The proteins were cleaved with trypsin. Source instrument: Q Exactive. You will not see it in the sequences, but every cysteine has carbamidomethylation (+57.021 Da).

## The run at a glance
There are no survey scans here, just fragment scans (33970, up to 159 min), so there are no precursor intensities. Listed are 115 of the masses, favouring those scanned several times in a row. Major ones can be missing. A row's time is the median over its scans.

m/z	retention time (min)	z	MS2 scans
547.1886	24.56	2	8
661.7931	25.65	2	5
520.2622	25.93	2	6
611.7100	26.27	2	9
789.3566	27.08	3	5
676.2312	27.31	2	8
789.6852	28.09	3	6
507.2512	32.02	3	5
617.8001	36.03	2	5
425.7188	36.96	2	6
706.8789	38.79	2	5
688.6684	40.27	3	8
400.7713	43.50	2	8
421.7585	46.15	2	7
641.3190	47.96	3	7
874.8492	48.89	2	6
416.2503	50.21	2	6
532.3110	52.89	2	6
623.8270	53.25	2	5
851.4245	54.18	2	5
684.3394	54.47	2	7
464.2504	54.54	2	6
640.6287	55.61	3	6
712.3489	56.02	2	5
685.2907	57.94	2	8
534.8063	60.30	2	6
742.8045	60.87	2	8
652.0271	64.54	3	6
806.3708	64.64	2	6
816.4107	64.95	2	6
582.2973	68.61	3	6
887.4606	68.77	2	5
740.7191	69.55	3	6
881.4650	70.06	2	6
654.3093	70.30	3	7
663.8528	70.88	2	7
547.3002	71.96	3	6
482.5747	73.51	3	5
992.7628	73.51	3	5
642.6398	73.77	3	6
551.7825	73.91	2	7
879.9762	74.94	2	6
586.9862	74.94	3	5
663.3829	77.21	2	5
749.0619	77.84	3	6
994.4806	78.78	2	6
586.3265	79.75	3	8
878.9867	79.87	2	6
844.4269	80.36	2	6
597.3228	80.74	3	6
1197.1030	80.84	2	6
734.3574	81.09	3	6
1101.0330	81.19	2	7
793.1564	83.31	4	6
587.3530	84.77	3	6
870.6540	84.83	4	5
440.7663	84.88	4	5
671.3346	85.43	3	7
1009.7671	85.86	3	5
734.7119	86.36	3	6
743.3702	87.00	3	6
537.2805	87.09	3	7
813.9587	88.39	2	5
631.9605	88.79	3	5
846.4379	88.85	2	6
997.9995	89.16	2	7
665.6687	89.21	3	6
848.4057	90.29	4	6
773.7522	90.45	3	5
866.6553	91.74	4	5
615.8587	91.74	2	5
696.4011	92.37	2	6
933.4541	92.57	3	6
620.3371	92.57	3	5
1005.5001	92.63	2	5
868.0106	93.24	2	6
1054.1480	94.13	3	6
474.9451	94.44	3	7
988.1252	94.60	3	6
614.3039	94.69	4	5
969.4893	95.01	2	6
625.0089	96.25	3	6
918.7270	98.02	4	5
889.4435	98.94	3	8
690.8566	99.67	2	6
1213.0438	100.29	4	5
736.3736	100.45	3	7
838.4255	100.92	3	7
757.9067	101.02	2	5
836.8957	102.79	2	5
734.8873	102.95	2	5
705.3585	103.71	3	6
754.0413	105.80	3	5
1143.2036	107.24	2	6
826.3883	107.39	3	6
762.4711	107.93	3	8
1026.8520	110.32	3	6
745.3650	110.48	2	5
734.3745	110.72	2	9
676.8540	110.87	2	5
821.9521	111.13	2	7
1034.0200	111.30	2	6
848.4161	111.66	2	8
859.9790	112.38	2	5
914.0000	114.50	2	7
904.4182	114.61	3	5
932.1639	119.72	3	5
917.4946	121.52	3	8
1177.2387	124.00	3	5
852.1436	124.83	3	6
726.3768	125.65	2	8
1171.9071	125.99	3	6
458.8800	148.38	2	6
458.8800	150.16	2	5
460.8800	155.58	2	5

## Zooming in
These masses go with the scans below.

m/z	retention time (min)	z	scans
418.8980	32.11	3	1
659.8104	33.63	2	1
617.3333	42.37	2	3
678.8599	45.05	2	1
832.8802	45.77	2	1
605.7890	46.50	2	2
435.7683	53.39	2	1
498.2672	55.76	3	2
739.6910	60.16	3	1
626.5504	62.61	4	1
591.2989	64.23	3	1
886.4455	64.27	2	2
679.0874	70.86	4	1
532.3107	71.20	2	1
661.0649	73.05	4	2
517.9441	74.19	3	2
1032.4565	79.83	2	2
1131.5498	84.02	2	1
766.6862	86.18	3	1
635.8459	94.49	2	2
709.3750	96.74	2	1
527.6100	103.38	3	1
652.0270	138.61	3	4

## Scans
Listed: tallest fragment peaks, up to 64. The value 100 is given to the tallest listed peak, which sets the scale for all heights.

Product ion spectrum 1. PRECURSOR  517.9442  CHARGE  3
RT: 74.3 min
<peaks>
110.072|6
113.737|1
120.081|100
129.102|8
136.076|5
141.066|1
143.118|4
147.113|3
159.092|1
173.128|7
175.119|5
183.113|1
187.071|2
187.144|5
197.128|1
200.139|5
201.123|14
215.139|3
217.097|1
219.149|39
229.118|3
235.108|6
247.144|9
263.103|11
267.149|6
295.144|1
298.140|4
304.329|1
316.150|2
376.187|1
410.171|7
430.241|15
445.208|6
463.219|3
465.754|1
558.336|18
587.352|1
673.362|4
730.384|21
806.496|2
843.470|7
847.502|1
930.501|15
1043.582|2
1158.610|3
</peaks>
Best match: VFFDISIGDKPTGR, 99%
Assigned peaks: y1 175.12, y4 430.24, y5 558.34, y6 673.36, y7 730.38, y8 843.47, y9 930.50, y9^2+ 465.75, y10 1043.58, y11 1158.61, b2 247.14, a2 219.15, IS-CO internal 173.13, IS-H2O internal 183.11, IS internal 201.12, DI internal 229.12, FD-CO internal 235.11, FD internal 263.10, FF-CO internal 267.15, FF internal 295.14, DIS-H2O internal 298.14, DIS internal 316.15, FDI internal 376.19, FFD internal 410.17, FDIS internal 463.22, immonium F 120.08

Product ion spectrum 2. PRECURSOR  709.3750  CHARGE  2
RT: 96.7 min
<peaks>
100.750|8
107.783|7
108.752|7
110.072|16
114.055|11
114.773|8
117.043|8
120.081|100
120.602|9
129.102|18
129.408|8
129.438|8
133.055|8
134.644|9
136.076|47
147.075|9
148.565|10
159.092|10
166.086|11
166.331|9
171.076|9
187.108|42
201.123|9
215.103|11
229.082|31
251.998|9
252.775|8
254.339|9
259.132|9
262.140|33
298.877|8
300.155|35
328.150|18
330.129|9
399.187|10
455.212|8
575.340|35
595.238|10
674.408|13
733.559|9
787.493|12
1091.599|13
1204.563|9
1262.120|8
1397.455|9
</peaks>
Best match: [Acetyl]-ADVDTSIVSLIDK, 99%
Assigned peaks: y2 262.14, y5 575.34, y6 674.41, y7 787.49, b1 114.06, b2 229.08, b3 328.15, y1-H2O 129.10, a3 300.16, DVD internal 330.13

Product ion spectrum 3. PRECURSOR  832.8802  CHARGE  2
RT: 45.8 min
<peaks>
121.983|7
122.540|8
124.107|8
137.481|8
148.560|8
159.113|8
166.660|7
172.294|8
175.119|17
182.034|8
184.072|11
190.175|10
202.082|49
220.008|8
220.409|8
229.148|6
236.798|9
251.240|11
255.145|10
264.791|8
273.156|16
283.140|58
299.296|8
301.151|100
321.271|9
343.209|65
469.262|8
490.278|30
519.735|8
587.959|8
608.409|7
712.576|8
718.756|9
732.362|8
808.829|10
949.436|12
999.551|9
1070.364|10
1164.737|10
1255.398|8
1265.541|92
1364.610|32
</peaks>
Best match: NSVVSNDDNTEFPAR, 99%
Assigned peaks: y1 175.12, y3 343.21, y4 490.28, y8 949.44, y11 1265.54, y12 1364.61, b2 202.08, b3 301.15, b2-H2O 184.07, b3-H2O 283.14, a3 273.16

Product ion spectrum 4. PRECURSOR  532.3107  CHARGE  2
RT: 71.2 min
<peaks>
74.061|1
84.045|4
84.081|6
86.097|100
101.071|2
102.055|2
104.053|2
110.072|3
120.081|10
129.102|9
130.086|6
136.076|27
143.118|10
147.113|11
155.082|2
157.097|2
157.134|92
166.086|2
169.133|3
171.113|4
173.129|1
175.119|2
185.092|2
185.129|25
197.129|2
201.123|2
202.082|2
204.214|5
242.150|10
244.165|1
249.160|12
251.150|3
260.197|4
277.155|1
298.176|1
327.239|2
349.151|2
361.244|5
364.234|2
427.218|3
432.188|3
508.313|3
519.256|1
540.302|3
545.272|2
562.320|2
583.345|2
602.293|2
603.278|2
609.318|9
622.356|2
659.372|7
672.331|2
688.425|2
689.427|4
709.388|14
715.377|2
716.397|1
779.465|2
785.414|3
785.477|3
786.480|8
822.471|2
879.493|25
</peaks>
Best match: AIGISNFTIK, 99%
Assigned peaks: y1 147.11, y2 260.20, y3 361.24, y4 508.31, y5 622.36, y6 709.39, y7 822.47, y8 879.49, b2 185.13, b3 242.15, y1-H2O 129.10, y1-NH3 130.09, a2 157.13, IG-CO internal 143.12, IG internal 171.11, IS-CO internal 173.13, IS internal 201.12, SN internal 202.08, SNF internal 349.15, immonium T 74.06, immonium K-NH3 84.08, immonium L/I 86.10, immonium F 120.08

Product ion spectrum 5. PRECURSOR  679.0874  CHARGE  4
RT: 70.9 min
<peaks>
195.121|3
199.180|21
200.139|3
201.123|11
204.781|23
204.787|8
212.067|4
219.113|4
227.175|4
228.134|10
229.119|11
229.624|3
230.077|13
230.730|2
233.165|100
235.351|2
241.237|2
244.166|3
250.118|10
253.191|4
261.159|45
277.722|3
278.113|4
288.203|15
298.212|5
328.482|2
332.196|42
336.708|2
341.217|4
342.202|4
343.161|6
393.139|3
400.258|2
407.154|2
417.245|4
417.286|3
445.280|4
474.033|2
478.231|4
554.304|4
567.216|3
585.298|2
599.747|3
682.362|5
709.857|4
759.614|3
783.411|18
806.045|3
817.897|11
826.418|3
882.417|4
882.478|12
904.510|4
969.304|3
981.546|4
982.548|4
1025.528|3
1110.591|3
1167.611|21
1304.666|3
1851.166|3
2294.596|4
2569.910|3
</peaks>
Best match: FIALLDNYESEGGHGEVVTQHEIR, 99%
Assigned peaks: y2 288.20, y3 417.25, y4 554.30, y5 682.36, y6 783.41, y7 882.48, y8 981.55, y9 1110.59, y10 1167.61, y11 1304.67, y13^2+ 709.86, y15^2+ 817.90, y16^2+ 882.42, b2 261.16, b3 332.20, b4 445.28, a2 233.17, a4 417.29, LL-CO internal 199.18, VT internal 201.12, LL internal 227.18, LD internal 229.12, DN internal 230.08, NY-CO internal 250.12, NY internal 278.11, IAL internal 298.21, LLD internal 342.20, LDN internal 343.16, DNY internal 393.14, NYE internal 407.15, y8 M+1 982.55

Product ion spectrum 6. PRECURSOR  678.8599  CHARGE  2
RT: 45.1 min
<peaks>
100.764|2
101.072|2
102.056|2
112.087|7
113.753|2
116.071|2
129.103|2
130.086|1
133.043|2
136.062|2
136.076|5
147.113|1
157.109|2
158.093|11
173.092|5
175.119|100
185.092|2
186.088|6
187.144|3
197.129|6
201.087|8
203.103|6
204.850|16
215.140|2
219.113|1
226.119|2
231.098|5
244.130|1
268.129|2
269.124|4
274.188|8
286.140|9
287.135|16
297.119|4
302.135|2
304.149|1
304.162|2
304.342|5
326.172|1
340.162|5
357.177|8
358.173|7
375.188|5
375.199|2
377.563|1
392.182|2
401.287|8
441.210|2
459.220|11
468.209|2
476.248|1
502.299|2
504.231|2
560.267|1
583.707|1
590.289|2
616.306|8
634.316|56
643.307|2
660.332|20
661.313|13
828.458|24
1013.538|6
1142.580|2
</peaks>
Best match: ITEGQPTQLDVR, 99%
Assigned peaks: y1 175.12, y2 274.19, y4 502.30, y7 828.46, y9 1013.54, y10 1142.58, b2 215.14, y1-H2O 157.11, y1-NH3 158.09, b2-H2O 197.13, b3-H2O 326.17, a2 187.14, QLD internal 357.18, immonium Q 101.07, immonium E 102.06, immonium R-NH3 112.09

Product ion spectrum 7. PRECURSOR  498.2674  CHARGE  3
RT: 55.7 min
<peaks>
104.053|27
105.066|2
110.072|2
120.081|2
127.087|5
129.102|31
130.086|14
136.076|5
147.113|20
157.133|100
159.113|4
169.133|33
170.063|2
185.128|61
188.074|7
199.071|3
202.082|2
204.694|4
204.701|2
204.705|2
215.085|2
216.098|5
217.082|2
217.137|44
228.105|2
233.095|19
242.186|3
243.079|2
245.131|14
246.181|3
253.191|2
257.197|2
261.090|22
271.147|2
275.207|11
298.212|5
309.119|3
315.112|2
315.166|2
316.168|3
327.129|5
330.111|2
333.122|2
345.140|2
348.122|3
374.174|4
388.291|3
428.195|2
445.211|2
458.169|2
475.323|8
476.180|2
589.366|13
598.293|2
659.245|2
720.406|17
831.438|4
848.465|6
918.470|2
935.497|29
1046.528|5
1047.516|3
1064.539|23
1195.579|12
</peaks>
Best match: LAIMESQMNSLKK, 99%
Assigned peaks: y1 147.11, y2 275.21, y3 388.29, y4 475.32, y5 589.37, y6 720.41, y7 848.47, y8 935.50, y9 1064.54, y10 1195.58, y10^2+ 598.29, b2 185.13, b3 298.21, y1-H2O 129.10, y1-NH3 130.09, y2-H2O 257.20, y7-NH3 831.44, y8-NH3 918.47, y9-H2O 1046.53, y9-NH3 1047.52, a2 157.13, ES-H2O internal 199.07, NS internal 202.08, SQ internal 216.10, ES internal 217.08, IM-CO internal 217.14, ME-CO internal 233.10, LK internal 242.19, ME-H2O internal 243.08, IM internal 245.13, ME internal 261.09, MNS-H2O internal 315.11, NSL internal 315.17, AIM internal 316.17, ESQ-H2O internal 327.13, MES-H2O internal 330.11, MNS internal 333.12, ESQ internal 345.14, MES internal 348.12, IME internal 374.17, AIME internal 445.21, MESQ internal 476.18, immonium M 104.05

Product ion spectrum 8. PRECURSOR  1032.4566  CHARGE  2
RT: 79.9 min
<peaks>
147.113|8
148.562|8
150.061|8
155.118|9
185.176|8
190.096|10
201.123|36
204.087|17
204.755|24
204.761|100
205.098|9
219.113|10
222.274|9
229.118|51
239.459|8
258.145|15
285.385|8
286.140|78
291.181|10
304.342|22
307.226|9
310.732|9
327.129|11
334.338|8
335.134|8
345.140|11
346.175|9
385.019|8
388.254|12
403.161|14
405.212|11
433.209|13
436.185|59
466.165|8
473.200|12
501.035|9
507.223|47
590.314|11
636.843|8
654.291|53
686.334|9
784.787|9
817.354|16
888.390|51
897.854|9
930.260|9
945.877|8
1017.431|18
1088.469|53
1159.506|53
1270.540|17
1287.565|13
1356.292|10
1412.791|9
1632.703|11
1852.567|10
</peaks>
Best match: DLGFSEQQAAEAYFACEK, 99%
Assigned peaks: y1 147.11, y3 436.19, y4 507.22, y5 654.29, y6 817.35, y7 888.39, y8 1017.43, y9 1088.47, y10 1159.51, y11 1287.57, b2 229.12, b3 286.14, b4 433.21, y11-NH3 1270.54, a2 201.12, a3 258.15, a4 405.21, GF internal 205.10, FA internal 219.11, SEQ-H2O internal 327.13, SEQ internal 345.14, SEQQ internal 473.20

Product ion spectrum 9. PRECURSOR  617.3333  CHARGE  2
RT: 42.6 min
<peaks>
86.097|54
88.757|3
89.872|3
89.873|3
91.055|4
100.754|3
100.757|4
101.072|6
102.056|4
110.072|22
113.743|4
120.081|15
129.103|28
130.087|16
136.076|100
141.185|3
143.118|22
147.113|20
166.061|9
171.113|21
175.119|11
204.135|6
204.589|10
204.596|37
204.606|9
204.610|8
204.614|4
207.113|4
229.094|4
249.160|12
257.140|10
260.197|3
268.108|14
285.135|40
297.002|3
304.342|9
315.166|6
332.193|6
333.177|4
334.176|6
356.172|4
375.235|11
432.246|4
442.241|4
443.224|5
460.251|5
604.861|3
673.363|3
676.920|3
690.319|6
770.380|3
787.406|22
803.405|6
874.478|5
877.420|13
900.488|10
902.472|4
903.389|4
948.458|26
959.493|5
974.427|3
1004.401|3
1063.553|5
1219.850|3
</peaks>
Best match: VAYLNNVQQGK, 99%
Assigned peaks: y1 147.11, y2 204.14, y3 332.19, y4 460.25, y6 673.36, y7 787.41, y8 900.49, y9 1063.55, b2 171.11, b3 334.18, b8 902.47, y1-H2O 129.10, y1-NH3 130.09, y3-NH3 315.17, y4-H2O 442.24, y4-NH3 443.22, y7-NH3 770.38, a2 143.12, a8 874.48, NN internal 229.09, immonium L/I 86.10, immonium Q 101.07, immonium Y 136.08

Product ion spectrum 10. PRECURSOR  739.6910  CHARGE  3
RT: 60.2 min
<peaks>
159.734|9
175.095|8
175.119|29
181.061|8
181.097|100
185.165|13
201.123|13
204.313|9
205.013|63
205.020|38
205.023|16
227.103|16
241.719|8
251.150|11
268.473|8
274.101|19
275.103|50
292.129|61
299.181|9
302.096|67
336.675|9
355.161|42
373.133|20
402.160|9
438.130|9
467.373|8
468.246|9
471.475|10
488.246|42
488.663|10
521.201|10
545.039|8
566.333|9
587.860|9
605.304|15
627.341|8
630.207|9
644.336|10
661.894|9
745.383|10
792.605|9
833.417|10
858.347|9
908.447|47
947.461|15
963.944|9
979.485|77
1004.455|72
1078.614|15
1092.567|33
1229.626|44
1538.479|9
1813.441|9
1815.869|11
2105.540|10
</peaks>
Best match: YQNDPEQIHIAYTGVPSER, 99%
Assigned peaks: y1 175.12, y4 488.25, y6 644.34, y7 745.38, y8 908.45, y9 979.49, y10 1092.57, y11 1229.63, b2 292.13, b4 521.20, b2-NH3 275.10, PEQ internal 355.16, PEQI internal 468.25, PEQIH internal 605.30

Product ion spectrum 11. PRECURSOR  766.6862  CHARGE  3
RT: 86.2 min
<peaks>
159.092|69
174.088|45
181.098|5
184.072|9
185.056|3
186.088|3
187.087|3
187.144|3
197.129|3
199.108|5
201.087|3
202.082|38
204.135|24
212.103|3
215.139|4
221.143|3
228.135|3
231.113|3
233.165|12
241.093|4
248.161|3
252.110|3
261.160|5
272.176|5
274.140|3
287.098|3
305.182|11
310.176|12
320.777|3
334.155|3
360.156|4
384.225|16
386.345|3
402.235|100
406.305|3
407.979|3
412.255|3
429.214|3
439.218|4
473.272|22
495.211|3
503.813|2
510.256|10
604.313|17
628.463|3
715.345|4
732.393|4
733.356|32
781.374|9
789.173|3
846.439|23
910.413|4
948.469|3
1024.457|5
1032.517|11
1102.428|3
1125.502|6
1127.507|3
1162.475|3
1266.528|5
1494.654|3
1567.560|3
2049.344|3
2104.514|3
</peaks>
Best match: NSGGGAYNHNFFWLEMAPTGK, 90%
Assigned peaks: y2 204.14, y3 305.18, y4 402.24, y5 473.27, y6 604.31, y7 733.36, y8 846.44, y9 1032.52, b2 202.08, b12 1266.53, y4-H2O 384.23, y5-H2O^2+ 228.14, y7-H2O 715.35, b2-H2O 184.07, b2-NH3 185.06, b3-H2O 241.09, b11-NH3 1102.43, a2 174.09, PT-H2O internal 181.10, GGA internal 186.09, PT internal 199.11, NH internal 252.11, FW internal 334.16, WLE internal 429.21, immonium W 159.09

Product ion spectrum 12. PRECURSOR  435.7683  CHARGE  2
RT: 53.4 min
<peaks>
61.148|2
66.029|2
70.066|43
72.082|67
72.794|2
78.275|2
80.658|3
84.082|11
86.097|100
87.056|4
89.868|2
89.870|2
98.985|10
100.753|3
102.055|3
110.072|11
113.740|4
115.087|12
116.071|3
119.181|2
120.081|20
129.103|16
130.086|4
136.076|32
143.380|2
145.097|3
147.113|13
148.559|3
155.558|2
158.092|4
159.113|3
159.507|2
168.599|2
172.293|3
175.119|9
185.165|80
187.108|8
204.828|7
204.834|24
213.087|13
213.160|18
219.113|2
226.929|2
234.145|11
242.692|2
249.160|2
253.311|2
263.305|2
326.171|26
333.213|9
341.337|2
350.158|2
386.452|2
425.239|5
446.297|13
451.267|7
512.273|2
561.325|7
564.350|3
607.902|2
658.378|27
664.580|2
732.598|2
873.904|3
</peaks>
Best match: VLPDLVSK, 90%
Assigned peaks: y1 147.11, y2 234.15, y3 333.21, y4 446.30, y5 561.33, y6 658.38, b2 213.16, b4 425.24, y1-H2O 129.10, y1-NH3 130.09, a2 185.17, VS-CO internal 159.11, VS internal 187.11, PD internal 213.09, LPD internal 326.17, PDLVS internal 512.27, immonium P 70.07, immonium V 72.08, immonium K-NH3 84.08, immonium L/I 86.10

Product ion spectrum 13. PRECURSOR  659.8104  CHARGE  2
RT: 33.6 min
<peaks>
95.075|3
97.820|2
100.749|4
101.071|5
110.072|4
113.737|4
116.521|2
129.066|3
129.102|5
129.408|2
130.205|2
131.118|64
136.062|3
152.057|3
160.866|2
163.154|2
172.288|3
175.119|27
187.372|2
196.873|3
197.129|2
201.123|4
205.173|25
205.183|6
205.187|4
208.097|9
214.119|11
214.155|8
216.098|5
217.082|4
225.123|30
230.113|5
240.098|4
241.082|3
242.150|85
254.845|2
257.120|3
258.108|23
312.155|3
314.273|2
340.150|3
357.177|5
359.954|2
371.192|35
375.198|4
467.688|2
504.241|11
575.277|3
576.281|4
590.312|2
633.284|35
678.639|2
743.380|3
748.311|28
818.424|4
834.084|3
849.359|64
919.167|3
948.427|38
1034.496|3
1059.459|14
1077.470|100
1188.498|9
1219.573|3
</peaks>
Best match: IQEVTDEEAER, 99%
Assigned peaks: y1 175.12, y3 375.20, y4 504.24, y5 633.28, y6 748.31, y7 849.36, y8 948.43, y9 1077.47, b2 242.15, b3 371.19, y9-H2O 1059.46, y10-NH3 1188.50, b2-NH3 225.12, a2 214.16, VT internal 201.12, TD internal 217.08, QE-CO internal 230.11, QE-H2O internal 240.10, QE internal 258.11, QEV internal 357.18, immonium Q 101.07

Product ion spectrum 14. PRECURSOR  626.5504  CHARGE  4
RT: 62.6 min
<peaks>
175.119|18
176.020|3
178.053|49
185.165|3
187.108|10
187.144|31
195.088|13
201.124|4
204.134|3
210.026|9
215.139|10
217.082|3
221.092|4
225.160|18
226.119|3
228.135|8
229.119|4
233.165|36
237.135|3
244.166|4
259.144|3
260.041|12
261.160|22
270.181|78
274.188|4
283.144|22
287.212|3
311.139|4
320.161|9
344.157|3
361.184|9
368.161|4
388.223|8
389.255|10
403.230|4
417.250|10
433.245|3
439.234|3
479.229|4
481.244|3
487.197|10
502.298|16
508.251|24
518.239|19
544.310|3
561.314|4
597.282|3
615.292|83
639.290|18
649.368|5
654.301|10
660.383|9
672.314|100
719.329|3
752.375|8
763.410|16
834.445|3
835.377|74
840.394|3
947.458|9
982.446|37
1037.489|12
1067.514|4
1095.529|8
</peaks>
Best match: HGPVGLVHVDAHSDTNDLMFGER, 90%
Assigned peaks: y1 175.12, y3 361.18, y4 508.25, y5 639.29, y6 752.38, b2 195.09, b6 561.31, b7 660.38, y3-NH3 344.16

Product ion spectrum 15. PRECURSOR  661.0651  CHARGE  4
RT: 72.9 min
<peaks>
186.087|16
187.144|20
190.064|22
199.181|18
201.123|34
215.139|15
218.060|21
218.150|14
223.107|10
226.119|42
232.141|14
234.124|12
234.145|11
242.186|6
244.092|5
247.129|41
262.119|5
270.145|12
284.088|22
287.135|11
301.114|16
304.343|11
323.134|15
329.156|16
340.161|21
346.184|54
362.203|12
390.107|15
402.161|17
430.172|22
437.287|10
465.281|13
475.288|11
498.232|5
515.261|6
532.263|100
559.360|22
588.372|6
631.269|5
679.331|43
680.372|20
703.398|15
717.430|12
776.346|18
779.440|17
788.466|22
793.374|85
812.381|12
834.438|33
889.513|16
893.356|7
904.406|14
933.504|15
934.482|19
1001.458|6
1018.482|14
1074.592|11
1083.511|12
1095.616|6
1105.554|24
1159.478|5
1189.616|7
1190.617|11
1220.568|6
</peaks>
Best match: ITIHTCIEDHQFQPQNFWNGR, 99%
Assigned peaks: y2 232.14, y3 346.18, y4 532.26, y5 679.33, y6 793.37, y8 1018.48, b2 215.14, b4 465.28, b9 1083.51, b10 1220.57, b13^2+ 812.38, y3-NH3 329.16, y6-NH3 776.35, y7-NH3 904.41, y8-NH3 1001.46, a2 187.14, a4 437.29, PQN internal 340.16

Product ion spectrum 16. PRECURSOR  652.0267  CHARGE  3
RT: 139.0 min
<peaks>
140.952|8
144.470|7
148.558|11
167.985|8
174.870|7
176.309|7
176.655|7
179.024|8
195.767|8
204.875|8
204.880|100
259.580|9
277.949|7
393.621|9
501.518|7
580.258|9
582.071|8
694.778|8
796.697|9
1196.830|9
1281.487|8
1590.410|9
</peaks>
Best match: none found

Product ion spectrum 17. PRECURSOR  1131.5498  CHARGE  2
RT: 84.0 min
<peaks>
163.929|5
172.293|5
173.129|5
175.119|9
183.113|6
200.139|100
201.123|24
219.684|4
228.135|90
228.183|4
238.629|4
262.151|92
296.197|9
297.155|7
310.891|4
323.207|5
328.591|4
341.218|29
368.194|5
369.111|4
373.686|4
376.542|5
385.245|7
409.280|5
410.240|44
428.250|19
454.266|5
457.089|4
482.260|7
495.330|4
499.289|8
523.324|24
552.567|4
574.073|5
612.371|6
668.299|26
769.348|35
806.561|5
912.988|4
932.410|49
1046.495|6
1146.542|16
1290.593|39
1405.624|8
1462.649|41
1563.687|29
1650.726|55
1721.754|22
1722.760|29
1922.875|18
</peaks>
Best match: NILSLASTGDGSTLYTGSFDSR, 99%
Assigned peaks: y1 175.12, y2 262.15, y6 668.30, y7 769.35, y8 932.41, y10 1146.54, y12 1290.59, y13 1405.62, y14 1462.65, y15 1563.69, y16 1650.73, y17 1721.75, b2 228.14, b3 341.22, b4 428.25, b6 612.37, b3-H2O 323.21, b4-H2O 410.24, b5-H2O 523.32, a2 200.14, LS-CO internal 173.13, LS-H2O internal 183.11, LS internal 201.12, LSLA internal 385.25, y17 M+1 1722.76

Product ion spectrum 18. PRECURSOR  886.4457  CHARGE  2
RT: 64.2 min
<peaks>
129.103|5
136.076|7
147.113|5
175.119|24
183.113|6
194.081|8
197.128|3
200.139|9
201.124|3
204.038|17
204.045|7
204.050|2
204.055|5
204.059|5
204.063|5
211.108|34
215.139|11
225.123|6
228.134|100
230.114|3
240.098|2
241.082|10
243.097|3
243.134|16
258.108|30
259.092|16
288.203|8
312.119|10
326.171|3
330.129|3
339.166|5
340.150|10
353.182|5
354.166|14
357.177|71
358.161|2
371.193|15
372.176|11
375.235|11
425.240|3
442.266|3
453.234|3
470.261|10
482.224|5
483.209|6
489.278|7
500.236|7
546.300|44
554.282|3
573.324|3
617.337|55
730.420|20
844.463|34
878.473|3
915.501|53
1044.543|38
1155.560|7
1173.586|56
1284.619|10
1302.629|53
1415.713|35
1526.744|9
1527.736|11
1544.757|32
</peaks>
Best match: VQELEEEANLAGNSLR, 99%
Assigned peaks: y1 175.12, y2 288.20, y3 375.24, y4 489.28, y5 546.30, y6 617.34, y7 730.42, y8 844.46, y9 915.50, y10 1044.54, y11 1173.59, y12 1302.63, y13 1415.71, y14 1544.76, b2 228.13, b3 357.18, b4 470.26, b10 1155.56, y12-H2O 1284.62, y14-H2O 1526.74, y14-NH3 1527.74, b2-NH3 211.11, b3-H2O 339.17, b3-NH3 340.15, b4-NH3 453.23, a2 200.14, a4 442.27, SL-H2O internal 183.11, SL internal 201.12, EL-CO internal 215.14, EL-H2O internal 225.12, QE-CO internal 230.11, QE-H2O internal 240.10, EE-H2O internal 241.08, EL internal 243.13, QE internal 258.11, EE internal 259.09, EEA-H2O internal 312.12, EEA internal 330.13, QEL-H2O internal 353.18, ELE-H2O internal 354.17, QEL internal 371.19, ELE internal 372.18, QELE internal 500.24

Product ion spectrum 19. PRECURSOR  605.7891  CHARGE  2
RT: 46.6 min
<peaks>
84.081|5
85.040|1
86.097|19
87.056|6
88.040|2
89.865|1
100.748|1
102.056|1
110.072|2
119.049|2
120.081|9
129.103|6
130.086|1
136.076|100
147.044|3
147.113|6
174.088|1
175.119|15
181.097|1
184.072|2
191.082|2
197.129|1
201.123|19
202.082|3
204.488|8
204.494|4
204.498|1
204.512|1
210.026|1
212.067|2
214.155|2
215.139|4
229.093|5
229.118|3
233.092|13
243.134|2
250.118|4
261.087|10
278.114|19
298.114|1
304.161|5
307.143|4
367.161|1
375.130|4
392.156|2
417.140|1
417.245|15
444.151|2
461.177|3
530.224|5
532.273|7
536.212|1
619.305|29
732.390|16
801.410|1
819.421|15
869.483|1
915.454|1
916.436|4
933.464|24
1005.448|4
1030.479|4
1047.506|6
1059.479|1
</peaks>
Best match: YNNSLSDIER, 99%
Assigned peaks: y1 175.12, y2 304.16, y3 417.25, y4 532.27, y5 619.31, y6 732.39, y7 819.42, y8 933.46, y9 1047.51, b2 278.11, b3 392.16, y7-H2O 801.41, y8-H2O 915.45, y8-NH3 916.44, y9-NH3 1030.48, b2-NH3 261.09, b3-NH3 375.13, b4-H2O 461.18, a2 250.12, NS-CO internal 174.09, NS-H2O internal 184.07, SL internal 201.12, NS internal 202.08, IE-CO internal 215.14, NN internal 229.09, DI internal 229.12, IE internal 243.13, immonium L/I 86.10, immonium N 87.06, immonium D 88.04, immonium E 102.06, immonium Y 136.08

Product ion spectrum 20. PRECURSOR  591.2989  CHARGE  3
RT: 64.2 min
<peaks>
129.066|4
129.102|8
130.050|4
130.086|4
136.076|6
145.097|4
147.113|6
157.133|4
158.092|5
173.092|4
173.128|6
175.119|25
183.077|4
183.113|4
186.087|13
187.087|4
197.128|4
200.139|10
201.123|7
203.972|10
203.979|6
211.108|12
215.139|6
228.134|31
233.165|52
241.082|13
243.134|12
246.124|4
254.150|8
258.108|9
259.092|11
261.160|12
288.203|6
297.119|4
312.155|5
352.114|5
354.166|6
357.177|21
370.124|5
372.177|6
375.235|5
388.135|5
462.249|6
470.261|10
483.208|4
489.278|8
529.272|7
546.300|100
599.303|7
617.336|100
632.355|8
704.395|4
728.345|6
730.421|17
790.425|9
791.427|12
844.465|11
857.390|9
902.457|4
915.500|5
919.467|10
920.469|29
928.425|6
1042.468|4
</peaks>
The same neutral mass as scan 18, at another charge and at about the same time. Recurring here: that scan's y2, y3, y4, y5, y6, y7, y8 and y9.
Best match: VQELEEEANLAGNSLR, 99%
Assigned peaks: y1 175.12, y2 288.20, y3 375.24, y4 489.28, y5 546.30, y6 617.34, y7 730.42, y8 844.47, y9 915.50, b2 228.13, b3 357.18, b4 470.26, b5 599.30, b6 728.35, b7 857.39, b8 928.43, b9 1042.47, y1-NH3 158.09, y5-NH3 529.27, b2-NH3 211.11, a2 200.14, AG internal 129.07, SL-CO internal 173.13, SL-H2O internal 183.11, AN internal 186.09, SL internal 201.12, EL-CO internal 215.14, EE-H2O internal 241.08, EL internal 243.13, QE internal 258.11, EE internal 259.09, ELE-H2O internal 354.17, EEE-H2O internal 370.12, ELE internal 372.18, EEE internal 388.14

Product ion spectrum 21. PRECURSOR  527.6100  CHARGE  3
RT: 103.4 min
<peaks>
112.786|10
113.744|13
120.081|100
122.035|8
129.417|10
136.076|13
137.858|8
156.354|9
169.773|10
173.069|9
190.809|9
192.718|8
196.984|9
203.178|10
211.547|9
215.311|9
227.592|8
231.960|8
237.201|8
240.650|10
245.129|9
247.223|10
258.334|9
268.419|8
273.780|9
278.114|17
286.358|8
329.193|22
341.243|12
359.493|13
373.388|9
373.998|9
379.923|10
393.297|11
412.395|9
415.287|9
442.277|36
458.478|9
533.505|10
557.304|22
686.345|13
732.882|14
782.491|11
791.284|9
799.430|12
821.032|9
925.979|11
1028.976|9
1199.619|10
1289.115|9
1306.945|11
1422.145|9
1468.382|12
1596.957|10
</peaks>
Best match: YNIPFFLEDLGPR, 99%
Assigned peaks: y3 329.19, y4 442.28, y5 557.30, y6 686.35, y7 799.43, b2 278.11, immonium F 120.08, immonium Y 136.08

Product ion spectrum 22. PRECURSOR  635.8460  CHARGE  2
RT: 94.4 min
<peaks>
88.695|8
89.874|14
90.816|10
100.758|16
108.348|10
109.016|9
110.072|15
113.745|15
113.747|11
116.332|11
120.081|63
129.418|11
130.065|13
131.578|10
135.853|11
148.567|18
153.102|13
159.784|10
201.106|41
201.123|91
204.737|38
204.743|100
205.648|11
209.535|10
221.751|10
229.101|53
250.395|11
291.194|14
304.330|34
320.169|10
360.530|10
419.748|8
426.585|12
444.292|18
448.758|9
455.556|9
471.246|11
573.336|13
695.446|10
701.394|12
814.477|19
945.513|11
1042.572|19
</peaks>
Best match: DIPMLQEVLGR, 99%
Assigned peaks: y4 444.29, y5 573.34, y6 701.39, y7 814.48, y8 945.51, y9 1042.57, a2 201.12

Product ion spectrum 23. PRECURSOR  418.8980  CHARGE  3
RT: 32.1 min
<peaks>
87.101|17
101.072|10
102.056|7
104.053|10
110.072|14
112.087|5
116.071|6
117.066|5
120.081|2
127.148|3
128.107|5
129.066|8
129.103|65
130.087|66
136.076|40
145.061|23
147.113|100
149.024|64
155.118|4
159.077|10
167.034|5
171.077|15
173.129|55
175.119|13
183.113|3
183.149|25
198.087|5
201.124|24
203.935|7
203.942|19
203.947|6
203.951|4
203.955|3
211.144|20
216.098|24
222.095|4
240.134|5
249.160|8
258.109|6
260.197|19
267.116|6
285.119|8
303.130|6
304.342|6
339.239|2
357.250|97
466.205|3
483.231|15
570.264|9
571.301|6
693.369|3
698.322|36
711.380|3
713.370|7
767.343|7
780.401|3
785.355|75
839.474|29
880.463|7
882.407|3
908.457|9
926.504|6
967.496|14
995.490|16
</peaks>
Best match: ISGASPNRDPLK, 99%
Assigned peaks: y1 147.11, y2 260.20, y3 357.25, y7 839.47, y8 926.50, y11^2+ 571.30, b2 201.12, b10 995.49, y1-H2O 129.10, y1-NH3 130.09, y3-H2O 339.24, b2-H2O 183.11, b3-H2O 240.13, a2 173.13, a10 967.50, SGA-H2O internal 198.09, SGA internal 216.10, SGAS internal 303.13, PNRD internal 483.23, PNRDPL internal 693.37, immonium R-NH3 112.09

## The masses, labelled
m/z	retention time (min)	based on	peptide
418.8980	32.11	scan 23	ISGASPNRDPLK
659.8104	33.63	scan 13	IQEVTDEEAER
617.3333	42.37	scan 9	VAYLNNVQQGK
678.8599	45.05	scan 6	ITEGQPTQLDVR
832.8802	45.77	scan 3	NSVVSNDDNTEFPAR
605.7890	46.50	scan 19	YNNSLSDIER
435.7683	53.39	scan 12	VLPDLVSK
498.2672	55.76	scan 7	LAIMESQMNSLKK
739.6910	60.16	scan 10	YQNDPEQIHIAYTGVPSER
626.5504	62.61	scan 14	HGPVGLVHVDAHSDTNDLMFGER
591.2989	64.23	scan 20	VQELEEEANLAGNSLR
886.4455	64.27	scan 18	VQELEEEANLAGNSLR
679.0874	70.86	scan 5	FIALLDNYESEGGHGEVVTQHEIR
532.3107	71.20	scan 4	AIGISNFTIK
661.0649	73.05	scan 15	ITIHTCIEDHQFQPQNFWNGR
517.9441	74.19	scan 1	VFFDISIGDKPTGR
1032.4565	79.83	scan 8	DLGFSEQQAAEAYFACEK
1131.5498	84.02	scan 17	NILSLASTGDGSTLYTGSFDSR
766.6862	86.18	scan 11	NSGGGAYNHNFFWLEMAPTGK
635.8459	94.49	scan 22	DIPMLQEVLGR
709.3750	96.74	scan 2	[Acetyl]-ADVDTSIVSLIDK
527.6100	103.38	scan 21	YNIPFFLEDLGPR
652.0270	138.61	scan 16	not assigned